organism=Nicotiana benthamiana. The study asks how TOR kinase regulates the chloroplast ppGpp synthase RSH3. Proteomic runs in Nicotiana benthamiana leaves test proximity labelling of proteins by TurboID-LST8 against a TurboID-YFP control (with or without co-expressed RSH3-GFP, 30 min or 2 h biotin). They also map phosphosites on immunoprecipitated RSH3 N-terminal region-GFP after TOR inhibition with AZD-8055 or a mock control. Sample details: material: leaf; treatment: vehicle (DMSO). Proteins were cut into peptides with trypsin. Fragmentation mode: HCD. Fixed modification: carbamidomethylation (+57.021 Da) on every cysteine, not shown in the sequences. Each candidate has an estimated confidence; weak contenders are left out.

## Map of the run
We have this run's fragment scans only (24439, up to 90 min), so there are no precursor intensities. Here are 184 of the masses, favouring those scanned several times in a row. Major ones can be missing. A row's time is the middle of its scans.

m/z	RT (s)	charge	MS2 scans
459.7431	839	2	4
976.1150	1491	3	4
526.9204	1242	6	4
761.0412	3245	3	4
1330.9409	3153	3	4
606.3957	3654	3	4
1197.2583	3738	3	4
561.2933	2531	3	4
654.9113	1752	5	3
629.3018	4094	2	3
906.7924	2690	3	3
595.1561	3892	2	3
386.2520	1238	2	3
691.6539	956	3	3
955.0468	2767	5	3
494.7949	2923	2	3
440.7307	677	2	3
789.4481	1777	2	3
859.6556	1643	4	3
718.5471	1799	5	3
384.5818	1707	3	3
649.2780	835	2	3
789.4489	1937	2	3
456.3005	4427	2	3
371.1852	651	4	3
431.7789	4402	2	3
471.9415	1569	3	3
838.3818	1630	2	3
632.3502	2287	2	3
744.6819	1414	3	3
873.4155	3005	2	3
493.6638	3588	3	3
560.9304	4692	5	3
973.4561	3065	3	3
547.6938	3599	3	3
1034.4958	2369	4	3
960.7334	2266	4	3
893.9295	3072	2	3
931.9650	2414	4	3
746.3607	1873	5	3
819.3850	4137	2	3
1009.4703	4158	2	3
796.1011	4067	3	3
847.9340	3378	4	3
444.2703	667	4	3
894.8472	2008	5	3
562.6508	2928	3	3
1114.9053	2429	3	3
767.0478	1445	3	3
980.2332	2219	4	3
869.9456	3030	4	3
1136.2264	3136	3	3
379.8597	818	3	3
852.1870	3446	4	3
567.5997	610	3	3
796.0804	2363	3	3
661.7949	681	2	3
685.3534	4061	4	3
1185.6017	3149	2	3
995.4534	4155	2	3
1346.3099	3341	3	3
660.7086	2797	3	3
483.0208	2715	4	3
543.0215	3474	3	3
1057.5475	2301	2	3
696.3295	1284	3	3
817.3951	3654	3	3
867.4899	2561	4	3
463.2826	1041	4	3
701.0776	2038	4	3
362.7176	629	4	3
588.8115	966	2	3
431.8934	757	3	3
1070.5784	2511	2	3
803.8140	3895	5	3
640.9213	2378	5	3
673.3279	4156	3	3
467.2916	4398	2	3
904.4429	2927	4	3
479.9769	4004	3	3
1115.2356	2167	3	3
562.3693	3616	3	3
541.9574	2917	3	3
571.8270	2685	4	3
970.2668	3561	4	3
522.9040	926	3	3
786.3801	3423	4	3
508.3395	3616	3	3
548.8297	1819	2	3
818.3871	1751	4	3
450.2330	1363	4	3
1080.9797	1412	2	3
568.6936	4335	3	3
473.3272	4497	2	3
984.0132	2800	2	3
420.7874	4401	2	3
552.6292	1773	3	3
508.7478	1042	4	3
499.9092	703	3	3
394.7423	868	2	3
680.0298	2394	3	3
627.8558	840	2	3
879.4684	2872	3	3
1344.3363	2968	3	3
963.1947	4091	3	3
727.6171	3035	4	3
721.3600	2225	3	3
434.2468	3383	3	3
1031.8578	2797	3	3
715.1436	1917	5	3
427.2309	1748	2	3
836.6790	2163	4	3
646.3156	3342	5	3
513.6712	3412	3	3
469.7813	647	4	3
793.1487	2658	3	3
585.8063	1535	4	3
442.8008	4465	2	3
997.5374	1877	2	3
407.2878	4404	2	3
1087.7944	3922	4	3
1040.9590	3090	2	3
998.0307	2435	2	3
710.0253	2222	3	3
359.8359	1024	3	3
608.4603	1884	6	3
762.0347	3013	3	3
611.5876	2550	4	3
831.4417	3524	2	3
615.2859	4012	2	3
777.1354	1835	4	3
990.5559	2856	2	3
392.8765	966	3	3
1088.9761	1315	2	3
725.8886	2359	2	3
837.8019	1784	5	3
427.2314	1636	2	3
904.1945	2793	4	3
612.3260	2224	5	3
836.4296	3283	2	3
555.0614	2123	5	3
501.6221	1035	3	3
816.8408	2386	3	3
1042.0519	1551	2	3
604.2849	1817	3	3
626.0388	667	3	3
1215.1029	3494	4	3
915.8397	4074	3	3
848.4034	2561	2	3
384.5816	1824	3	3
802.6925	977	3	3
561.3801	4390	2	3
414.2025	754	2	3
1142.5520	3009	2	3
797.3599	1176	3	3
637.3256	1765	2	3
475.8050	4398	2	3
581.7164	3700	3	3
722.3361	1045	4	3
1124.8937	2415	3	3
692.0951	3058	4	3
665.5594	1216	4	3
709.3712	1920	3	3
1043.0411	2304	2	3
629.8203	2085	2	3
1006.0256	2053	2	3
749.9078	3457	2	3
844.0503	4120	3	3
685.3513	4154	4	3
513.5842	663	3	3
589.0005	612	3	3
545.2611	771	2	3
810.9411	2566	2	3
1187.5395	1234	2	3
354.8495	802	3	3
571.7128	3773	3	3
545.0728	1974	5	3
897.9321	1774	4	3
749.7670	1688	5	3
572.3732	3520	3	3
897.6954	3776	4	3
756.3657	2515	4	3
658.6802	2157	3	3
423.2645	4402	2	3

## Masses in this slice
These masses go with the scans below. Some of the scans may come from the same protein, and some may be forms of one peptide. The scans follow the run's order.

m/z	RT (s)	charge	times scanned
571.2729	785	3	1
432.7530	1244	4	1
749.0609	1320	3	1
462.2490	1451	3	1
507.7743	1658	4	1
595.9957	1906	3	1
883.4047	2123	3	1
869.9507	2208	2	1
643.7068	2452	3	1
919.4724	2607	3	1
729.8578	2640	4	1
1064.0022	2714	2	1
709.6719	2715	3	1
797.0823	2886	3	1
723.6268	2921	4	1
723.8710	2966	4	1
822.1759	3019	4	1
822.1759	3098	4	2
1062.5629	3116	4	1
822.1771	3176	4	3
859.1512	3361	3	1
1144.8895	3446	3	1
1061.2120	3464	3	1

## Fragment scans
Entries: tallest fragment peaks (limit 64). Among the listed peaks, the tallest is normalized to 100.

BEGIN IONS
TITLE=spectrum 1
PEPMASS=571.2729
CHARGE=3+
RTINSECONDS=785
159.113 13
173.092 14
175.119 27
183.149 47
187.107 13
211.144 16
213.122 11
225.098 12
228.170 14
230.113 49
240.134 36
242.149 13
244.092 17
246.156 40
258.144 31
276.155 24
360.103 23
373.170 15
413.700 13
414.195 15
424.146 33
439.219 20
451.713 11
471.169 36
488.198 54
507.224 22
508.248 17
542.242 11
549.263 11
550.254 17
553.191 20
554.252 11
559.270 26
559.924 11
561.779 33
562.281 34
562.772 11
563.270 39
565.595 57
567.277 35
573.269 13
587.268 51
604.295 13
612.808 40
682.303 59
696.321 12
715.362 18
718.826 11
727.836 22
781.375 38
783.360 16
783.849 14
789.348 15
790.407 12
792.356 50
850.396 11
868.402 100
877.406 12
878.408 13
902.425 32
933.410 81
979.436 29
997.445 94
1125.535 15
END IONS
Candidates:
1. KEDDVKESVDQYEK: 0.99
Protein: Heterogeneous nuclear ribonucleoprotein R-like isoform X1 (LOC104231744, A0A1U7X9H0, Nicotiana sylvestris)
Peak assignments:
  159.113 internal SV-CO
  187.107 internal SV
  228.170 internal VK
  240.134 b2-H2O
  244.092 internal DQ
  258.144 b2
  276.155 y2
  360.103 internal EDD
  373.170 b3
  413.700 b7-H2O²⁺
  414.195 b7-NH3²⁺
  439.219 y3
  471.169 b4-NH3
  488.198 b4
  549.263 y4-H2O
  550.254 y4-NH3
  559.270 a5
  563.270 y9²⁺
  565.595 parent-NH3³⁺
  567.277 y4
  573.269 b10²⁺
  587.268 b5
  604.295 y10-NH3²⁺
  612.808 y10²⁺
  682.303 y5
  715.362 b6
  718.826 b12²⁺
  727.836 y12²⁺
  781.375 y6
  783.849 y13-NH3²⁺
  792.356 y13²⁺
  850.396 y7-H2O
  868.402 y7
  979.436 y8-H2O
  997.445 y8
  1125.535 y9

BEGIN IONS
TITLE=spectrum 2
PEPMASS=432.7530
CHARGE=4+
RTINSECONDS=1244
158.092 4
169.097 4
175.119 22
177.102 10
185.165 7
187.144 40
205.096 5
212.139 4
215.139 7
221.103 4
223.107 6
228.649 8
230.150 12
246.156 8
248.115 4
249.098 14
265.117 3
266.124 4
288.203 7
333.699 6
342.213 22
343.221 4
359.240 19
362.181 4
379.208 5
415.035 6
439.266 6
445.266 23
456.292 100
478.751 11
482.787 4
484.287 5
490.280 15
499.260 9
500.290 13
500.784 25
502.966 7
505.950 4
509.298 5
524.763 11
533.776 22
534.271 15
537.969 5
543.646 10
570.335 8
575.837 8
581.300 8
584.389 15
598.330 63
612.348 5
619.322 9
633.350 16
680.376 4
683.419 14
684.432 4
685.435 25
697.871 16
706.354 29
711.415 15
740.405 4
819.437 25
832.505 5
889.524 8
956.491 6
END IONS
Candidates:
1. VLRDNIQGFTKPAIR: 0.75
2. none of these: 0.25
Peak assignments:
  158.092 y1-NH3
  169.097 internal PA
  175.119 y1
  177.102 internal GF-CO
  185.165 a2
  205.096 internal GF
  212.139 internal TK-H2O
  228.649 y4²⁺
  230.150 internal TK
  288.203 y2
  342.213 y3-NH3
  343.221 y6²⁺
  359.240 y3
  439.266 y4-NH3
  445.266 y8²⁺
  456.292 y4
  484.287 b4
  499.260 internal LRDN
  500.290 y9-H2O²⁺
  500.784 y9-NH3²⁺
  505.950 y13³⁺
  509.298 y9²⁺
  543.646 y14³⁺
  570.335 a5
  581.300 b5-NH3
  584.389 y5
  598.330 b5
  680.376 y12²⁺
  683.419 a6
  685.435 y6
  711.415 b6
  832.505 y7
  889.524 y8

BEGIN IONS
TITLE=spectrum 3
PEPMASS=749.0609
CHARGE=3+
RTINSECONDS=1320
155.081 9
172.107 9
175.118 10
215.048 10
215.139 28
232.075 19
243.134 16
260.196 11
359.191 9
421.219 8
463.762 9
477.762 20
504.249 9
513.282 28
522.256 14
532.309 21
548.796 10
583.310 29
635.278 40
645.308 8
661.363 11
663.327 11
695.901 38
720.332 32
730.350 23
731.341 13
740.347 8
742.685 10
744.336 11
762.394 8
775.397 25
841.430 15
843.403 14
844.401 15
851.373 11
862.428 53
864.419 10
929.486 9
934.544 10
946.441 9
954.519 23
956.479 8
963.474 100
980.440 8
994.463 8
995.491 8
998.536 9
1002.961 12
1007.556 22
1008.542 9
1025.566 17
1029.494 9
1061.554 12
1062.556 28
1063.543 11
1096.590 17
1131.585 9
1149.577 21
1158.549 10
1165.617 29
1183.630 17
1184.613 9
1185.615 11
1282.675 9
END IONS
Candidates:
1. ACGVTRPVIAASVTSNEGSQLK: 0.99
Protein: NHP2-like protein 1 (LOC104222431, A0A1U7WCM0, Nicotiana sylvestris)
Peak assignments:
  232.075 b2
  260.196 y2
  359.191 internal ASVT
  421.219 b8²⁺
  477.762 b9²⁺
  513.282 b10²⁺
  532.309 y5
  548.796 b11²⁺
  583.310 b12-H2O²⁺
  645.308 b6
  661.363 y6
  775.397 y7
  841.430 b8
  844.401 y8-H2O
  862.428 y8
  946.441 y9-NH3
  954.519 b9
  963.474 y9
  998.536 y20-H2O²⁺
  1007.556 y20²⁺
  1008.542 b10-NH3
  1025.566 b10
  1062.556 y10
  1096.590 b11
  1131.585 y11-H2O
  1149.577 y11
  1165.617 b12-H2O
  1183.630 b12
  1282.675 b13

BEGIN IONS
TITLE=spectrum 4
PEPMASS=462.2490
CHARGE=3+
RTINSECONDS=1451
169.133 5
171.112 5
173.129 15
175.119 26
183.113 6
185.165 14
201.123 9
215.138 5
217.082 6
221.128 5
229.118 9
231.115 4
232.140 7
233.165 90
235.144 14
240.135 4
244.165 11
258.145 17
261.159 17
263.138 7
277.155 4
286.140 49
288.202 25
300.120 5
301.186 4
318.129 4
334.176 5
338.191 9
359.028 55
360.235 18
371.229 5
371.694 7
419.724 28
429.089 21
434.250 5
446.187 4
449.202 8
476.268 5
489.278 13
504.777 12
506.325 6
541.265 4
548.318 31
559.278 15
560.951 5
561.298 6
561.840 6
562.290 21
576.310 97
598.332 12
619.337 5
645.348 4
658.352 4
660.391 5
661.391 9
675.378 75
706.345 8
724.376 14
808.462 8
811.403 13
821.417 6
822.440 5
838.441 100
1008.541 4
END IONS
Candidates:
1. FLDGIYVSEKGR via the M+1 peak: 0.99
Protein: 60S ribosomal protein L9-1 (LOC104248939, A0A1U7YNN3, Nicotiana sylvestris)
Peak assignments:
  171.112 internal GI
  175.119 y1
  201.123 internal LD-CO
  217.082 internal SE
  229.118 internal LD
  232.140 y2
  233.165 a2
  235.144 internal YV-CO
  240.135 internal EK-H2O
  258.145 internal EK
  261.159 b2
  263.138 internal YV
  277.155 internal IY
  286.140 internal LDG
  334.176 internal GIY
  338.191 y6²⁺
  360.235 y3
  419.724 y7²⁺
  449.202 internal DGIY
  476.268 y8²⁺
  489.278 y4
  504.777 y9²⁺
  559.278 y5-NH3
  562.290 y10²⁺
  576.310 y5
  658.352 y6-NH3
  675.378 y6
  821.417 y7-NH3
  838.441 y7
  1008.541 y9

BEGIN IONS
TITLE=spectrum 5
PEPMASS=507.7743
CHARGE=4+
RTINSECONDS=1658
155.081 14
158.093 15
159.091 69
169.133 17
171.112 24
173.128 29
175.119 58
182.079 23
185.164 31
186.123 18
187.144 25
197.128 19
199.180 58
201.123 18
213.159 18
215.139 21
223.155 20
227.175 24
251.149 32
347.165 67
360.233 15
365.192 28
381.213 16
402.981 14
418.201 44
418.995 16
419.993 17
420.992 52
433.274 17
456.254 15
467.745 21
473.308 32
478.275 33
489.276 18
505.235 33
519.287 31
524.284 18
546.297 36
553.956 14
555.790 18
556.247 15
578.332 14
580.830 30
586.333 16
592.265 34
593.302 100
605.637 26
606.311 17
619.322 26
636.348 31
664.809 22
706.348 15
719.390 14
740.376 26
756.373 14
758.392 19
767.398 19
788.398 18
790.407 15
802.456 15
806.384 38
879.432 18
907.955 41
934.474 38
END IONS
Candidates:
1. HLNLDFQLIKDEETGKK: 0.99
Protein: 60S ribosomal protein L9-1 (LOC104248939, A0A1U7YNN3, Nicotiana sylvestris)
Peak assignments:
  223.155 a2
  251.149 b2
  365.192 b3
  433.274 y4
  467.745 y8²⁺
  478.275 b4
  524.284 y9²⁺
  580.830 y10²⁺
  593.302 b5
  636.348 y11-NH3²⁺
  740.376 b6
  767.398 y13-NH3²⁺
  806.384 y7
  934.474 y8

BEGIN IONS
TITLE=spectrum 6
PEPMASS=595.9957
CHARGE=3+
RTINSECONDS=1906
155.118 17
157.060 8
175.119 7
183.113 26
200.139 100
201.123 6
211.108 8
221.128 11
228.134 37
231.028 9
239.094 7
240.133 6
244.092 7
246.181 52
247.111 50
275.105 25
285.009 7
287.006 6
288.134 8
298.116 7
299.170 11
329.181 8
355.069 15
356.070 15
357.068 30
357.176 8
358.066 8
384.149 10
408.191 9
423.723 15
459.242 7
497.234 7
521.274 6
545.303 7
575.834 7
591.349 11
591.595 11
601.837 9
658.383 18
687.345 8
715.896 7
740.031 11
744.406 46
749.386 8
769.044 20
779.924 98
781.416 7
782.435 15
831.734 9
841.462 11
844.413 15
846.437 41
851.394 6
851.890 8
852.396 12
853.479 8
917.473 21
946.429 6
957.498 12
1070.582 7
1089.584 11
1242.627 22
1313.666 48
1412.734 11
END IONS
Candidates: no peptide assigned

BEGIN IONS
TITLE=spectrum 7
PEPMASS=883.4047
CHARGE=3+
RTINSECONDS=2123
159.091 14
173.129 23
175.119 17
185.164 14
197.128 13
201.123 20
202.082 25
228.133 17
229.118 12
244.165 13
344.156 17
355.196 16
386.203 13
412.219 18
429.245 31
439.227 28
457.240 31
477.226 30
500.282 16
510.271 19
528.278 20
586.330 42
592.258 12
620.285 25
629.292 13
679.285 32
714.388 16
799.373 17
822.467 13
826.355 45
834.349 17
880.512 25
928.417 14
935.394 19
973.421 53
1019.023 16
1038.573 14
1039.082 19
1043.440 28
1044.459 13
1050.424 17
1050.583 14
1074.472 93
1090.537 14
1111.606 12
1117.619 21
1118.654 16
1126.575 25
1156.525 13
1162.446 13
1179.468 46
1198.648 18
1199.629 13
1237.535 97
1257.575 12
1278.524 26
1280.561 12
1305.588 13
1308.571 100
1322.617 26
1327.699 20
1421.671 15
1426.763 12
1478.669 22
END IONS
Candidates:
1. HYGVDNIEDLTLVEDTNNEGMNR: 0.99
Protein: Heterogeneous nuclear ribonucleoprotein R-like isoform X1 (LOC104231744, A0A1U7X9H0, Nicotiana sylvestris)
Peak assignments:
  175.119 y1
  477.226 y4
  620.285 b11-H2O²⁺
  629.292 b11²⁺
  799.373 b7
  834.349 y7
  928.417 b8
  935.394 y8
  1043.440 b9
  1050.424 y9
  1156.525 b10
  1162.446 y10-NH3
  1179.468 y10
  1237.535 b22²⁺
  1257.575 b11
  1278.524 y11

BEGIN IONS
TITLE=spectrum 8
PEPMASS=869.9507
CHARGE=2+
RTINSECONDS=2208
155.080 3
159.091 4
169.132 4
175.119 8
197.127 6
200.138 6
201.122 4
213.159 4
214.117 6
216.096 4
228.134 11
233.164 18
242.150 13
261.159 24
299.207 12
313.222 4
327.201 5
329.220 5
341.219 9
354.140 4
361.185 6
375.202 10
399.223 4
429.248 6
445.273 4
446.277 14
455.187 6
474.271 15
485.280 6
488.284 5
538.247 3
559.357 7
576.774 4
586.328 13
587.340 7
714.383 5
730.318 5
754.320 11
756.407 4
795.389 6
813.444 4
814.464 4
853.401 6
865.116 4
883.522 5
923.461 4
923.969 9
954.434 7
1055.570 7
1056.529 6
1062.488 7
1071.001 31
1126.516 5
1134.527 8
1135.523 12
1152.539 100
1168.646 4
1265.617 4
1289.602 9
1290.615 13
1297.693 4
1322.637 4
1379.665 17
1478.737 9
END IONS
Candidates:
1. IFVGGIPTTVSEDEFK: 0.99
Protein: Heterogeneous nuclear ribonucleoprotein 1 (LOC104222707, A0A1U7VWW5, Nicotiana sylvestris)
Peak assignments:
  201.122 internal TV
  214.117 internal VGG
  228.134 internal GGI
  233.164 a2
  261.159 b2
  327.201 internal VGGI
  361.185 internal FVGG
  399.223 internal PTTV
  446.277 a5
  474.271 b5
  538.247 y4
  576.774 y10²⁺
  754.320 y6
  853.401 y7
  954.434 y8
  1134.527 y10-H2O
  1135.523 y10-NH3
  1152.539 y10
  1265.617 y11
  1322.637 y12
  1379.665 y13
  1478.737 y14

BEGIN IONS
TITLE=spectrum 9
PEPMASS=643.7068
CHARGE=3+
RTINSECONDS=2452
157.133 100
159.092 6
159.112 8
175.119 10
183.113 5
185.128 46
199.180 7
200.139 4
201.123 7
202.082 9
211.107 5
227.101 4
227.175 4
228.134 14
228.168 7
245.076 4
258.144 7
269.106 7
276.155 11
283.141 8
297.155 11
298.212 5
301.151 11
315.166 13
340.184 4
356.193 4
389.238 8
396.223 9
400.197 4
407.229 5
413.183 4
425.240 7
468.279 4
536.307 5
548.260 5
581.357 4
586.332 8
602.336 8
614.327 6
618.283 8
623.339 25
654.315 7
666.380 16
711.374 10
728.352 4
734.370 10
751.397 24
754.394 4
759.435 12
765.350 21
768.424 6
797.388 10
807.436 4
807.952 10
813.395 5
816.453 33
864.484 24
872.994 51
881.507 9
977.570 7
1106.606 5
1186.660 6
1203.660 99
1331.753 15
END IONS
Candidates:
1. AILNSVKPELLQSFLEK: 0.99
Protein: ATP synthase subunit alpha (atp1, Q5M9V4, Nicotiana tabacum)
Peak assignments:
  157.133 a2
  185.128 b2
  199.180 internal IL-CO
  200.139 internal LN-CO
  202.082 internal NS
  227.101 internal PE
  227.175 internal IL
  228.134 internal LN
  228.168 internal VK
  258.144 y2-H2O
  276.155 y2
  283.141 internal NSV-H2O
  297.155 internal LNS-H2O
  298.212 b3
  301.151 internal NSV
  315.166 internal LNS
  340.184 internal PEL
  389.238 y3
  468.279 internal KPEL
  536.307 y4
  602.336 y10²⁺
  623.339 y5
  666.380 y11²⁺
  734.370 y6-NH3
  751.397 y6
  759.435 y13²⁺
  816.453 y14²⁺
  864.484 y7
  872.994 y15²⁺
  977.570 y8
  1106.606 y9
  1203.660 y10
  1331.753 y11

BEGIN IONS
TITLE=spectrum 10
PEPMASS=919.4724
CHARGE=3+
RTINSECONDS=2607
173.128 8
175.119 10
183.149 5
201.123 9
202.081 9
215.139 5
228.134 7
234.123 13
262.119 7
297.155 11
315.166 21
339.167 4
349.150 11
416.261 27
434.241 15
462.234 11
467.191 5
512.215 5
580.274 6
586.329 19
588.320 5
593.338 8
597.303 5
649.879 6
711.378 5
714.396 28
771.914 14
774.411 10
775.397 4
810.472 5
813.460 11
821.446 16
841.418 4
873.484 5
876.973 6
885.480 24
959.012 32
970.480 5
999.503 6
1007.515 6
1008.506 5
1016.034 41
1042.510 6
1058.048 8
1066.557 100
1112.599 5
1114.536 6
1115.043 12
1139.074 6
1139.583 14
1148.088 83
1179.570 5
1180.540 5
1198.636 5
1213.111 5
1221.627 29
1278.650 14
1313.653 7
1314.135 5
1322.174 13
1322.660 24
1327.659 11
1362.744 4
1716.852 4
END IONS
Candidates:
1. ISNFYTNFQVDEIGRVVSVGDGIAR: 0.99
Protein: ATP synthase subunit alpha (atp1, Q5M9V4, Nicotiana tabacum)
Peak assignments:
  173.128 a2
  175.119 y1
  201.123 b2
  202.081 internal SN
  228.134 internal QV
  234.123 internal NF-CO
  262.119 internal NF
  297.155 b3-H2O
  315.166 b3
  349.150 internal SNF
  416.261 y4
  434.241 a4
  462.234 b4
  512.215 internal SNFY
  593.338 y12²⁺
  649.879 y13²⁺
  714.396 y14²⁺
  771.914 y15²⁺
  774.411 y8
  821.446 y16²⁺
  873.484 y9
  876.973 y17-NH3²⁺
  885.480 y17²⁺
  959.012 y18²⁺
  1007.515 y19-NH3²⁺
  1016.034 y19²⁺
  1058.048 y20-NH3²⁺
  1066.557 y20²⁺
  1139.074 y21-H2O²⁺
  1139.583 y21-NH3²⁺
  1148.088 y21²⁺
  1213.111 y22-NH3²⁺
  1221.627 y22²⁺
  1278.650 y23²⁺
  1313.653 y24-NH3²⁺

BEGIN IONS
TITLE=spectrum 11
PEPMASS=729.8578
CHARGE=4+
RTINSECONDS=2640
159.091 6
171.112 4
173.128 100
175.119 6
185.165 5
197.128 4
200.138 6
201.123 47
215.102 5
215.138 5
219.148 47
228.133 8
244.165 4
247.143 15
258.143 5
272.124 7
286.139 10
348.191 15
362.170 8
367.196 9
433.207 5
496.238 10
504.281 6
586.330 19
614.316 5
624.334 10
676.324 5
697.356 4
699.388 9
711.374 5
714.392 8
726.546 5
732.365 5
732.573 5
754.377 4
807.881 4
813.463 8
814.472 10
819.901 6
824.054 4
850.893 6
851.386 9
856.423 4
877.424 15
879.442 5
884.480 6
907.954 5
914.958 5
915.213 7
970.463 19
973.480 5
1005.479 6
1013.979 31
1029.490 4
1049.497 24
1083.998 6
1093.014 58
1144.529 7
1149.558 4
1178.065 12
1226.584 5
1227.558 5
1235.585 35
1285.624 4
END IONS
Candidates: unidentified

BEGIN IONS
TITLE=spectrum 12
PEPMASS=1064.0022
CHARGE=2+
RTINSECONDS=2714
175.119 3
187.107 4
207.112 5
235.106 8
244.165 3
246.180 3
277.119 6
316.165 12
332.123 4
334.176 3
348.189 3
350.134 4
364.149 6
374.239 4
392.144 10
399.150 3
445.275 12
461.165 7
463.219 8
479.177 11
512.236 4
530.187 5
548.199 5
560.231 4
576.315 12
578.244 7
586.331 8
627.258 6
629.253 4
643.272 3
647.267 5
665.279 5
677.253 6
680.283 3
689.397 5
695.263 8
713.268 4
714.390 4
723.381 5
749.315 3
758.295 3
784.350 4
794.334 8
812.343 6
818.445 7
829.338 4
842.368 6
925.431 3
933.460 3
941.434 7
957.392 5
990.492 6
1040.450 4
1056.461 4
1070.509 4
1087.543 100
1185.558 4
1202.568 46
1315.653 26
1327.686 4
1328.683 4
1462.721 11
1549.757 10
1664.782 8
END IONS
Candidates:
1. VSFEDSFIDPGDEIMAQVK: 0.99
Protein: a variant or close relative of Heterogeneous nuclear ribonucleoprotein R-like isoform X1 (LOC104231744, A0A1U7X9H0, Nicotiana sylvestris)
Peak assignments:
  187.107 b2
  207.112 internal SF-CO
  235.106 internal SF
  246.180 y2
  277.119 internal FE
  316.165 b3-H2O
  332.123 internal DSF-H2O
  334.176 b3
  348.189 internal SFI
  350.134 internal DSF
  364.149 internal SFE
  374.239 y3
  392.144 internal FED
  399.150 internal PGDE
  445.275 y4
  463.219 b4
  479.177 internal SFED
  512.236 internal PGDEI
  560.231 b5-H2O
  576.315 y5
  578.244 b5
  643.272 internal PGDEIM
  647.267 b6-H2O
  665.279 b6
  689.397 y6
  784.350 a7
  794.334 b7-H2O
  812.343 b7
  818.445 y7
  925.431 b8
  933.460 y8
  990.492 y9
  1040.450 b9
  1070.509 y10-NH3
  1087.543 y10
  1202.568 y11
  1315.653 y12
  1462.721 y13
  1549.757 y14
  1664.782 y15

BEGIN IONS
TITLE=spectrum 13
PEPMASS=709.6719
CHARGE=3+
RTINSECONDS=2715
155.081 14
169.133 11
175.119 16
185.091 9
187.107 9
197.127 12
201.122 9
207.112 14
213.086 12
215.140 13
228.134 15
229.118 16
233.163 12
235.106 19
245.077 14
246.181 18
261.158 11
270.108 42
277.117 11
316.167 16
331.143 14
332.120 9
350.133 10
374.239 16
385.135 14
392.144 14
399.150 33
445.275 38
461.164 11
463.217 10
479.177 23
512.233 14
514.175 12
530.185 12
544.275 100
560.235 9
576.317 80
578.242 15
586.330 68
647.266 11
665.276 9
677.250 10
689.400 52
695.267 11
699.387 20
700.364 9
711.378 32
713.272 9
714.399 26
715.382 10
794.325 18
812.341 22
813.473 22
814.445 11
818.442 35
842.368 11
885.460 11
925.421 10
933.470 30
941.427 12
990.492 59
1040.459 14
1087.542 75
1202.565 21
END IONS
Same neutral mass as scan 12, at another charge and at about the same time. Shared peaks include scan 12's y4, y5, y6, y7, y8, y9, y10 and y11.
Candidates:
1. VSFEDSFIDPGDEIMAQVK: 0.99
Protein: a variant or close relative of Heterogeneous nuclear ribonucleoprotein R-like isoform X1 (LOC104231744, A0A1U7X9H0, Nicotiana sylvestris)
Peak assignments:
  155.081 internal PG
  185.091 internal DP-CO
  187.107 b2
  201.122 internal ID-CO
  207.112 internal SF-CO
  213.086 internal DP
  228.134 internal QV
  229.118 internal ID
  233.163 internal FI-CO
  235.106 internal SF
  245.077 internal ED
  246.181 y2
  261.158 internal FI
  270.108 internal DPG
  277.117 internal FE
  316.167 b3-H2O
  331.143 internal MAQ
  332.120 internal DSF-H2O
  350.133 internal DSF
  374.239 y3
  385.135 internal DPGD
  392.144 internal FED
  399.150 internal PGDE
  445.275 y4
  463.217 b4
  479.177 internal SFED
  512.233 internal PGDEI
  544.275 y10²⁺
  560.235 b5-H2O
  576.317 y5
  578.242 b5
  647.266 b6-H2O
  665.276 b6
  689.400 y6
  794.325 b7-H2O
  812.341 b7
  818.442 y7
  925.421 b8
  933.470 y8
  990.492 y9
  1040.459 b9
  1087.542 y10
  1202.565 y11

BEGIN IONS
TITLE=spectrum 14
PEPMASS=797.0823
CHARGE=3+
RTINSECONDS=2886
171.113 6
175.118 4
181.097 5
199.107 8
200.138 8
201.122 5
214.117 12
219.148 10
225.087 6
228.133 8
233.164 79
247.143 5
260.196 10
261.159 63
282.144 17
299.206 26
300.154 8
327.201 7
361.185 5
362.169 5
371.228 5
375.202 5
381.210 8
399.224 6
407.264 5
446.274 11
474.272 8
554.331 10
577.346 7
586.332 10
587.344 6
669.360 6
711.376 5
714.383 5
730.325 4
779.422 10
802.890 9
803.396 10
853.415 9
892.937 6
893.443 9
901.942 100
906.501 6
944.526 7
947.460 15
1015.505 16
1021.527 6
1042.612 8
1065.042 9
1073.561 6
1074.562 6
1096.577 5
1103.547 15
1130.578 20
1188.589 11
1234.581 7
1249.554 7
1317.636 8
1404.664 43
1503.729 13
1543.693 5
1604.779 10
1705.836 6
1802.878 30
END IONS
Compared with scan 8, the neutral mass is about 650.34 Da heavier. Shared peaks include that scan's b2 and b5. Shifted by that mass: scan 8's y4 to 1188.589 (y9 here), y6 to 1404.664 (y11 here), y7 to 1503.729 (y12 here), y8 to 1604.779 (y13 here), y10 to 1802.878 (y15 here).
Candidates:
1. IFVGGIPTTVSEDEFKDFFLK: 0.99
Protein: Heterogeneous nuclear ribonucleoprotein 1 (LOC104222707, A0A1U7VWW5, Nicotiana sylvestris)
Peak assignments:
  171.113 internal GI
  181.097 internal PT-H2O
  199.107 internal PT
  201.122 internal TV
  214.117 internal VGG
  219.148 internal FV-CO
  228.133 internal GGI
  233.164 a2
  247.143 internal FV
  260.196 y2
  261.159 b2
  282.144 internal PTT-H2O
  300.154 internal PTT
  327.201 internal VGGI
  361.185 internal FVGG
  399.224 internal PTTV
  407.264 y3
  446.274 a5
  474.272 b5
  554.331 y4
  669.360 y5
  802.890 y13²⁺
  803.396 y13²⁺ 13C
  853.415 y14²⁺
  892.937 y15-H2O²⁺
  893.443 y15-H2O²⁺ 13C
  901.942 y15²⁺
  944.526 y7
  1015.505 y18²⁺
  1065.042 y19²⁺
  1073.561 y8
  1074.562 y8 13C
  1188.589 y9
  1317.636 y10
  1404.664 y11
  1503.729 y12
  1604.779 y13
  1705.836 y14
  1802.878 y15

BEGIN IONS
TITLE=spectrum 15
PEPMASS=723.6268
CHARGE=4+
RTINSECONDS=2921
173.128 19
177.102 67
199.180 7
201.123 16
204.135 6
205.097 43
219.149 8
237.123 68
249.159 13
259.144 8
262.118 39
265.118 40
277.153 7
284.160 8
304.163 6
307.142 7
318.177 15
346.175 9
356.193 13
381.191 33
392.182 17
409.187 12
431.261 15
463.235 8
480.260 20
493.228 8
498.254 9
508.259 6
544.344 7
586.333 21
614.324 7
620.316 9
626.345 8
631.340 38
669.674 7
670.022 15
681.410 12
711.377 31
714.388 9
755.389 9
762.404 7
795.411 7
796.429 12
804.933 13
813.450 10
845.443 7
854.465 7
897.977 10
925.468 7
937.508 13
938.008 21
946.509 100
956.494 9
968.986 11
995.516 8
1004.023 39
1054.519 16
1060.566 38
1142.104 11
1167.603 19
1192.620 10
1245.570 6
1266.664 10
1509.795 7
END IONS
Candidates:
1. GFGFVTYLDPSVVDKVIEEDHIINGK: 0.99
Protein: Heterogeneous nuclear ribonucleoprotein 1 (LOC104222707, A0A1U7VWW5, Nicotiana sylvestris)
Peak assignments:
  173.128 internal VT-CO
  177.102 a2
  201.123 internal VT
  204.135 y2
  205.097 b2
  237.123 internal TY-CO
  249.159 internal YL-CO
  262.118 b3
  265.118 internal TY
  277.153 internal YL
  284.160 internal PSV
  304.163 internal GFV
  318.177 y3
  381.191 a4
  392.182 internal YLD
  409.187 b4
  431.261 y4
  463.235 y8²⁺
  480.260 a5
  493.228 internal TYLD
  498.254 internal PSVVD
  508.259 b5
  544.344 y5
  631.340 y17³⁺
  669.674 y18³⁺
  681.410 y6
  755.389 y13²⁺
  795.411 y21³⁺
  796.429 y7
  804.933 y14²⁺
  854.465 y15²⁺
  897.977 y16²⁺
  925.468 y8
  937.508 y17-H2O²⁺
  938.008 y17-NH3²⁺
  946.509 y17²⁺
  995.516 y18-NH3²⁺
  1004.023 y18²⁺
  1054.519 y9
  1060.566 y19²⁺
  1142.104 y20²⁺
  1167.603 y10
  1192.620 y21²⁺
  1266.664 y11
  1509.795 y13

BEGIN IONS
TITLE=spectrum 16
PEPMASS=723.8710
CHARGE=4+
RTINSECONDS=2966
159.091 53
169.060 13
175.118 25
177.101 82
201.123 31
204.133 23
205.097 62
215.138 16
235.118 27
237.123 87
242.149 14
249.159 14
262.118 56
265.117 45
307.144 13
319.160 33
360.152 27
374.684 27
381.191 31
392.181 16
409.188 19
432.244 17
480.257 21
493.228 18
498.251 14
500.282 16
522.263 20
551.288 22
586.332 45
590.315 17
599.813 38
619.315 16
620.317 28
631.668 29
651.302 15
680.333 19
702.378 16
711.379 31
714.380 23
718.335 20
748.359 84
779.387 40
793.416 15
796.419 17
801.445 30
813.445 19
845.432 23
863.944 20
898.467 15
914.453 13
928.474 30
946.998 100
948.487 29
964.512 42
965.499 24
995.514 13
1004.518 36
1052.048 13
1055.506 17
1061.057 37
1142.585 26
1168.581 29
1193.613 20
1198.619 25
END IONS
Relative to scan 15, the neutral mass is about 0.98 Da heavier. Shared peaks include that scan's b2, b3, b4 and y2. Shifted by that mass, divided by the ion's charge: scan 15's y3 to 319.160, y4 to 432.244, y9 to 1055.506, y10 to 1168.581, y16²⁺ to 898.467.
Candidates:
1. GFGFVTYLDPSVVDKVIEEDHIIN[+0.9840]GK: 0.98
Protein: Heterogeneous nuclear ribonucleoprotein 1 (LOC104222707, A0A1U7VWW5, Nicotiana sylvestris)
Peak assignments:
  177.101 a2
  204.133 y2
  205.097 b2
  262.118 b3
  319.160 y3
  381.191 a4
  392.181 internal YLD
  409.188 b4
  432.244 y4
  493.228 internal TYLD
  498.251 internal PSVVD
  631.668 y17³⁺
  796.419 y14-H2O²⁺
  898.467 y16²⁺
  946.998 y17²⁺
  995.514 y18-H2O²⁺
  1004.518 y18²⁺
  1052.048 y19-H2O²⁺
  1055.506 y9
  1061.057 y19²⁺
  1142.585 y20²⁺
  1168.581 y10

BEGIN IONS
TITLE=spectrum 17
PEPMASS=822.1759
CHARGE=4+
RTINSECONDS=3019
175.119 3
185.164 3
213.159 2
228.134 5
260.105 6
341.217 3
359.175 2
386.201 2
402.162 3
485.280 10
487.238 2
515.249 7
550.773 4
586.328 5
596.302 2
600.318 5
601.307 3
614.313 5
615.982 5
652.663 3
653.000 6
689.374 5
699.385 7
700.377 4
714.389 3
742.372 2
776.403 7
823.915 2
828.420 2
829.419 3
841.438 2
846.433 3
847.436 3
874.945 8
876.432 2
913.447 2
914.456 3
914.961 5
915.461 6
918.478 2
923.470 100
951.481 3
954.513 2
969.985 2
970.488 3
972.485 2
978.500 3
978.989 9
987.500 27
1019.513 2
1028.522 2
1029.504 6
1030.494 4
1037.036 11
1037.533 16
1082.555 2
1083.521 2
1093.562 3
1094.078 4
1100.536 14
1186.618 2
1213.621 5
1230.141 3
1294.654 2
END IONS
Candidates:
1. ELPQNKNIVATH[+15.9949]TDGPEVLIWDIEAQPNK: 0.15
2. ELP[+15.9949]QNKNIVATHTDGPEVLIWDIEAQPNK: 0.10
3. ELPQNKNIVATHTDGP[+15.9949]EVLIWDIEAQPNK: 0.10
4. INTDSNEVIRMLINRNLLFDSLIHECR: 0.05
5. none of these: 0.60
Protein: WD-40 repeat-containing protein MSI4-like (LOC104249793, A0A1U7YKH2, Nicotiana sylvestris), if the peptide is right
Peak assignments, taking the likeliest candidate:
  550.773 y9²⁺
  846.433 y15-NH3²⁺
  914.456 y8
  1028.522 b19-NH3²⁺
  1037.036 b19²⁺
  1037.533 b19²⁺ 13C
  1083.521 y9-NH3
  1100.536 y9
  1186.618 b21²⁺
  1213.621 y10

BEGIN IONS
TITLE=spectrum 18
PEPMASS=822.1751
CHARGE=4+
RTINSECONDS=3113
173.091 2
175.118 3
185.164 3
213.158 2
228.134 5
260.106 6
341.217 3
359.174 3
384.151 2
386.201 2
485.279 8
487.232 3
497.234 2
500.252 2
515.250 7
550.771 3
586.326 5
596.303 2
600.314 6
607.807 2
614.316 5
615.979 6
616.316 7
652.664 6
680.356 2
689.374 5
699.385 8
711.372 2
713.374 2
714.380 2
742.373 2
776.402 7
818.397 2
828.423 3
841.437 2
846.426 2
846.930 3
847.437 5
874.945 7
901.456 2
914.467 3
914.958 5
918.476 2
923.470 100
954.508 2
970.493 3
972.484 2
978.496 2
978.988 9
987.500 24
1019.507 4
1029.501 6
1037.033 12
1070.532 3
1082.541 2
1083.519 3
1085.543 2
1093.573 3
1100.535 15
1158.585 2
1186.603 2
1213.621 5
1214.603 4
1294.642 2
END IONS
Candidates:
1. ELPQNKNIVATH[+15.9949]TDGPEVLIWDIEAQPNK: 0.15
2. ELP[+15.9949]QNKNIVATHTDGPEVLIWDIEAQPNK: 0.10
3. ELPQNKNIVATHTDGP[+15.9949]EVLIWDIEAQPNK: 0.10
4. none of these: 0.65
The site of the modification is ambiguous.
Protein: WD-40 repeat-containing protein MSI4-like (LOC104249793, A0A1U7YKH2, Nicotiana sylvestris), if the peptide is right
Peak assignments, taking the likeliest candidate:
  550.771 y9²⁺
  1037.033 b19²⁺
  1093.573 b20²⁺
  1100.535 y9
  1213.621 y10

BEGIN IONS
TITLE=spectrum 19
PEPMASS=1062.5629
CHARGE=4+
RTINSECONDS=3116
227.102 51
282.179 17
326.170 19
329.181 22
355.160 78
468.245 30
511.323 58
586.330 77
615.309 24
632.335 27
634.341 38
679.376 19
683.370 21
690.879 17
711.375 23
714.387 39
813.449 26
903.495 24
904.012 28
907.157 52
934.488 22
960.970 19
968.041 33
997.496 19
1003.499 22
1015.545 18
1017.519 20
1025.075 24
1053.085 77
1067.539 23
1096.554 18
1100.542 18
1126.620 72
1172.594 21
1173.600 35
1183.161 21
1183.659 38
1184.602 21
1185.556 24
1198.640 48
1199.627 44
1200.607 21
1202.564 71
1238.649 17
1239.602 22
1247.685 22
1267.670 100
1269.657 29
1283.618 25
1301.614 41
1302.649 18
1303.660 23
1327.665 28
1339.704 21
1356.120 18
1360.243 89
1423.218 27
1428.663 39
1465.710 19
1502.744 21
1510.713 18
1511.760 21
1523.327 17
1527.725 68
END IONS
Candidates:
1. LGGAGLDVFENEPEVPEQLFGLENVVLLPHVGSGTVETRK via the M+1 peak: 0.90
Protein: Glyoxylate/hydroxypyruvate/pyruvate reductase 2KGR-like (LOC107815351, A0A1S4C5C0, Nicotiana tabacum)
Peak assignments:
  326.170 internal PEV
  355.160 internal PEQ
  468.245 internal PEQL
  615.309 internal PEQLF
  634.341 y12²⁺
  683.370 b8
  690.879 y13²⁺
  907.157 y25³⁺
  934.488 y9
  968.041 y18²⁺
  1015.545 y28³⁺
  1053.085 y20²⁺
  1126.620 y21²⁺
  1183.161 y22²⁺
  1183.659 y22²⁺ 13C
  1202.564 b12
  1267.670 y12
  1360.243 y25²⁺
  1428.663 b14
  1510.713 b15-NH3
  1527.725 b15

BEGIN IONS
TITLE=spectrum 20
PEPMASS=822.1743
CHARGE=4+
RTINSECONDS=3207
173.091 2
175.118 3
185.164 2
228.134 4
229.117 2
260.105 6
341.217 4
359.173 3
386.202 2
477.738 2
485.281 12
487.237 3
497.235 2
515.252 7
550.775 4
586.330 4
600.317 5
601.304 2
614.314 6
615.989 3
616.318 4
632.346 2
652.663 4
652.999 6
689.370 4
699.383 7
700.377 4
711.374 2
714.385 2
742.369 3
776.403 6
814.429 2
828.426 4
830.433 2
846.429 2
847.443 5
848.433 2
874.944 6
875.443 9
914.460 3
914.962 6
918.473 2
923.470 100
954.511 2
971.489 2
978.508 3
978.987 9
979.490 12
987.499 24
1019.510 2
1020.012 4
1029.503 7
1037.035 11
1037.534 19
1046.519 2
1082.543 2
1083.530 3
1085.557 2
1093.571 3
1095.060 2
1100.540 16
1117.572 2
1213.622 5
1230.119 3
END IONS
Candidates:
1. ELP[+15.9949]QNKNIVATHTDGPEVLIWDIEAQPNK: 0.20
2. ELPQNKNIVATH[+15.9949]TDGPEVLIWDIEAQPNK: 0.10
3. ELPQNKNIVATHTDGP[+15.9949]EVLIWDIEAQPNK: 0.05
4. none of these: 0.65
The site of the modification is ambiguous.
Protein: WD-40 repeat-containing protein MSI4-like (LOC104249793, A0A1U7YKH2, Nicotiana sylvestris), if the peptide is right
Peak assignments, taking the likeliest candidate:
  550.775 y9²⁺
  846.429 y15-NH3²⁺
  914.460 y8
  971.489 b18-H2O²⁺
  1037.035 b19²⁺
  1037.534 b19²⁺ 13C
  1093.571 b20²⁺
  1100.540 y9
  1117.572 y20²⁺
  1213.622 y10

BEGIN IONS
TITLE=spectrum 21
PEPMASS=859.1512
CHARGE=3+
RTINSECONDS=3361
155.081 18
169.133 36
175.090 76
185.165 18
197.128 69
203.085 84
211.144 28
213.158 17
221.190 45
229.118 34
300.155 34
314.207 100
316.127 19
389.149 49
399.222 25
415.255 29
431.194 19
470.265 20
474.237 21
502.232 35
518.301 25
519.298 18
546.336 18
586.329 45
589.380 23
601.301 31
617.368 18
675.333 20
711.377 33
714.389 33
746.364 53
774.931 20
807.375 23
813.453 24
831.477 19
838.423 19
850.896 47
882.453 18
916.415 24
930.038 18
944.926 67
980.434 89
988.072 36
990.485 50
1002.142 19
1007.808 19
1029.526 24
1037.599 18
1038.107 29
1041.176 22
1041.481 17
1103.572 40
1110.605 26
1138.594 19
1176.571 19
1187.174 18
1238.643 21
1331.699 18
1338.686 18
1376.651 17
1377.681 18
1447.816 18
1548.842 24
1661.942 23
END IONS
Candidates:
1. AMADLVLGNLEAHFLNKPLLTPVV: 0.90
Protein: Glyoxylate/hydroxypyruvate/pyruvate reductase 2KGR-like (LOC107815351, A0A1S4C5C0, Nicotiana tabacum)
Peak assignments:
  175.090 a2
  203.085 b2
  300.155 internal ADL
  314.207 y3
  389.149 b4
  399.222 internal ADLV
  415.255 y4
  431.194 internal MADL
  474.237 a5
  502.232 b5
  601.301 b6
  714.389 b7
  988.072 y18²⁺
  1037.599 y19²⁺
  1038.107 y19²⁺ 13C
  1187.174 y22²⁺

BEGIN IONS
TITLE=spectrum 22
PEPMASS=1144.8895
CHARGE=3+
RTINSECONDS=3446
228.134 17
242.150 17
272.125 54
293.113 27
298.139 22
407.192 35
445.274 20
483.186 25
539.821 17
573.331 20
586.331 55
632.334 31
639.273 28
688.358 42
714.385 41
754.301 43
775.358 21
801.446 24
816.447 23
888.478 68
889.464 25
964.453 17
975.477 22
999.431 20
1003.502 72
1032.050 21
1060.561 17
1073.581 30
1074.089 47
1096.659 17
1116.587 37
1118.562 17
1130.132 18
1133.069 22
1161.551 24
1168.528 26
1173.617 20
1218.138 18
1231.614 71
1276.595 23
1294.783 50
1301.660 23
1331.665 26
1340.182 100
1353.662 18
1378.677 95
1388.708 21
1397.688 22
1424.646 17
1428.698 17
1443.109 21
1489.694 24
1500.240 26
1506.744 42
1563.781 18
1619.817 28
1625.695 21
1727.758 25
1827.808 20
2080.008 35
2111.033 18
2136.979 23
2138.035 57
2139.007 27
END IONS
Candidates:
1. VGDYGFDPFGLGKPAEYLQFDLDSLDQNLAK: 0.99
Protein: Chlorophyll a-b binding protein, chloroplastic (LOC104249763, A0A1U7Z0W2, Nicotiana sylvestris)
Peak assignments:
  228.134 internal NL
  242.150 internal LQ
  272.125 b3
  293.113 internal EY
  298.139 internal PAE
  445.274 y4
  483.186 internal DYGF
  573.331 y5
  639.273 b6
  688.358 y6
  754.301 b7
  801.446 y7
  888.478 y8
  1003.502 y9
  1116.587 y10
  1133.069 y20²⁺
  1168.528 b11
  1218.138 y22²⁺
  1231.614 y11
  1331.665 y24-NH3²⁺
  1340.182 y24²⁺
  1353.662 b13
  1378.677 y12
  1388.708 y25-H2O²⁺
  1397.688 y25²⁺
  1489.694 y13-NH3
  1506.744 y13
  1619.817 y14
  2080.008 y18

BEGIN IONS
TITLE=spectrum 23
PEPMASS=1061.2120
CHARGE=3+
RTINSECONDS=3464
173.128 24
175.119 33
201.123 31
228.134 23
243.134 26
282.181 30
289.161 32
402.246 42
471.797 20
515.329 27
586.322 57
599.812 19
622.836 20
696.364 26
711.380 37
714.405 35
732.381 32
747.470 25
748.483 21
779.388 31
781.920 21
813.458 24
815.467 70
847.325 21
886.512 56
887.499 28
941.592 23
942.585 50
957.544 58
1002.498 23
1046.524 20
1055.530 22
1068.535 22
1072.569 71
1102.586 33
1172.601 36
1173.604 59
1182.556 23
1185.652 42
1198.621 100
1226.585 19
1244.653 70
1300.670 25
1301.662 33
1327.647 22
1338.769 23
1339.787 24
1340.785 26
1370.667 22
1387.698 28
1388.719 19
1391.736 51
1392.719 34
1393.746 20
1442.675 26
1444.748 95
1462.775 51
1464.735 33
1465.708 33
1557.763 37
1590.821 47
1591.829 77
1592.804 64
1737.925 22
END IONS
Candidates:
1. LELAQYREVAAFAQFGSDLDAATQALLNR: 0.99
Protein: ATP synthase subunit alpha (atp1, Q5M9V4, Nicotiana tabacum)
Peak assignments:
  175.119 y1
  228.134 internal LN
  243.134 b2
  289.161 y2
  402.246 y3
  515.329 y4
  622.836 b11²⁺
  696.364 b12²⁺
  815.467 y7
  886.512 y8
  957.544 y9
  1046.524 b19-H2O²⁺
  1055.530 b19²⁺
  1072.569 y10
  1102.586 b9
  1173.604 b10
  1185.652 y11
  1244.653 b11
  1300.670 y12
  1301.662 y12 13C
  1370.667 y13-NH3
  1387.698 y13
  1391.736 b12
  1444.748 y14
  1462.775 b13
  1590.821 b14
  1591.829 y15
  1737.925 b15

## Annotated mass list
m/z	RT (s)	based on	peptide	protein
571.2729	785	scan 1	KEDDVKESVDQYEK	Heterogeneous nuclear ribonucleoprotein R-like isoform X1 (A0A1U7X9H0)
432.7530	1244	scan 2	VLRDNIQGFTKPAIR (uncertain)	-
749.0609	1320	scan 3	ACGVTRPVIAASVTSNEGSQLK	NHP2-like protein 1 (A0A1U7WCM0)
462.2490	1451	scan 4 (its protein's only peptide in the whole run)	FLDGIYVSEKGR via the M+1 peak	60S ribosomal protein L9-1 (A0A1U7YNN3) (rests on one peptide)
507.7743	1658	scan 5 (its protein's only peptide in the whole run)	HLNLDFQLIKDEETGKK	60S ribosomal protein L9-1 (A0A1U7YNN3) (rests on one peptide)
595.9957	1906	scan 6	unassigned	-
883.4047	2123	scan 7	HYGVDNIEDLTLVEDTNNEGMNR	Heterogeneous nuclear ribonucleoprotein R-like isoform X1 (A0A1U7X9H0)
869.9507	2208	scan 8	IFVGGIPTTVSEDEFK	Heterogeneous nuclear ribonucleoprotein 1 (A0A1U7VWW5)
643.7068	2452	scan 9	AILNSVKPELLQSFLEK	atp1
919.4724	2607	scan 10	ISNFYTNFQVDEIGRVVSVGDGIAR	atp1
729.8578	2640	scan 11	unassigned	-
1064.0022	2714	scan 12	VSFEDSFIDPGDEIMAQVK	a variant or close relative of Heterogeneous nuclear ribonucleoprotein R-like isoform X1 (A0A1U7X9H0)
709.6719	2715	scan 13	VSFEDSFIDPGDEIMAQVK	a variant or close relative of Heterogeneous nuclear ribonucleoprotein R-like isoform X1 (A0A1U7X9H0)
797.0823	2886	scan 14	IFVGGIPTTVSEDEFKDFFLK	Heterogeneous nuclear ribonucleoprotein 1 (A0A1U7VWW5)
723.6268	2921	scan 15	GFGFVTYLDPSVVDKVIEEDHIINGK	Heterogeneous nuclear ribonucleoprotein 1 (A0A1U7VWW5)
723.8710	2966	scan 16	GFGFVTYLDPSVVDKVIEEDHIIN[+0.9840]GK	Heterogeneous nuclear ribonucleoprotein 1 (A0A1U7VWW5)
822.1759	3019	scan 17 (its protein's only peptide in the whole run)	ELPQNKNIVATH[+15.9949]TDGPEVLIWDIEAQPNK (only a guess)	WD-40 repeat-containing protein MSI4-like (A0A1U7YKH2), if the peptide is right (rests on one peptide)
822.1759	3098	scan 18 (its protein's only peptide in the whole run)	ELPQNKNIVATH[+15.9949]TDGPEVLIWDIEAQPNK (only a guess)	WD-40 repeat-containing protein MSI4-like (A0A1U7YKH2), if the peptide is right (rests on one peptide)
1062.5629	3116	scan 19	LGGAGLDVFENEPEVPEQLFGLENVVLLPHVGSGTVETRK via the M+1 peak	Glyoxylate/hydroxypyruvate/pyruvate reductase 2KGR-like (A0A1S4C5C0)
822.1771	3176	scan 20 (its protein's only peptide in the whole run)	ELP[+15.9949]QNKNIVATHTDGPEVLIWDIEAQPNK (only a guess)	WD-40 repeat-containing protein MSI4-like (A0A1U7YKH2), if the peptide is right (rests on one peptide)
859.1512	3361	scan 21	AMADLVLGNLEAHFLNKPLLTPVV	Glyoxylate/hydroxypyruvate/pyruvate reductase 2KGR-like (A0A1S4C5C0)
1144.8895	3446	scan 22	VGDYGFDPFGLGKPAEYLQFDLDSLDQNLAK	Chlorophyll a-b binding protein, chloroplastic (A0A1U7Z0W2)
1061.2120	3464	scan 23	LELAQYREVAAFAQFGSDLDAATQALLNR	atp1

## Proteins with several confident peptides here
- Scans 1, 7, 12 and 13: 3 peptides of Heterogeneous nuclear ribonucleoprotein R-like isoform X1 (LOC104231744, A0A1U7X9H0, Nicotiana sylvestris) or of its close relatives.
- Scans 4 and 5: 2 peptides of 60S ribosomal protein L9-1 (LOC104248939, A0A1U7YNN3, Nicotiana sylvestris). These scans cover residues 40-56 and 178-189 of its 194 residues.
- Scans 8, 14, 15 and 16: 3 peptides of Heterogeneous nuclear ribonucleoprotein 1 (LOC104222707, A0A1U7VWW5, Nicotiana sylvestris). These scans cover residues 91-116 and 140-160 of its 381 residues.
- Scans 9, 10 and 23: 3 peptides of ATP synthase subunit alpha (atp1, Q5M9V4, Nicotiana tabacum). These scans cover residues 18-42, 395-423 and 470-486 of its 509 residues.
- Scans 19 and 21: 2 peptides of Glyoxylate/hydroxypyruvate/pyruvate reductase 2KGR-like (LOC107815351, A0A1S4C5C0, Nicotiana tabacum). These scans cover residues 250-313 of its 313 residues.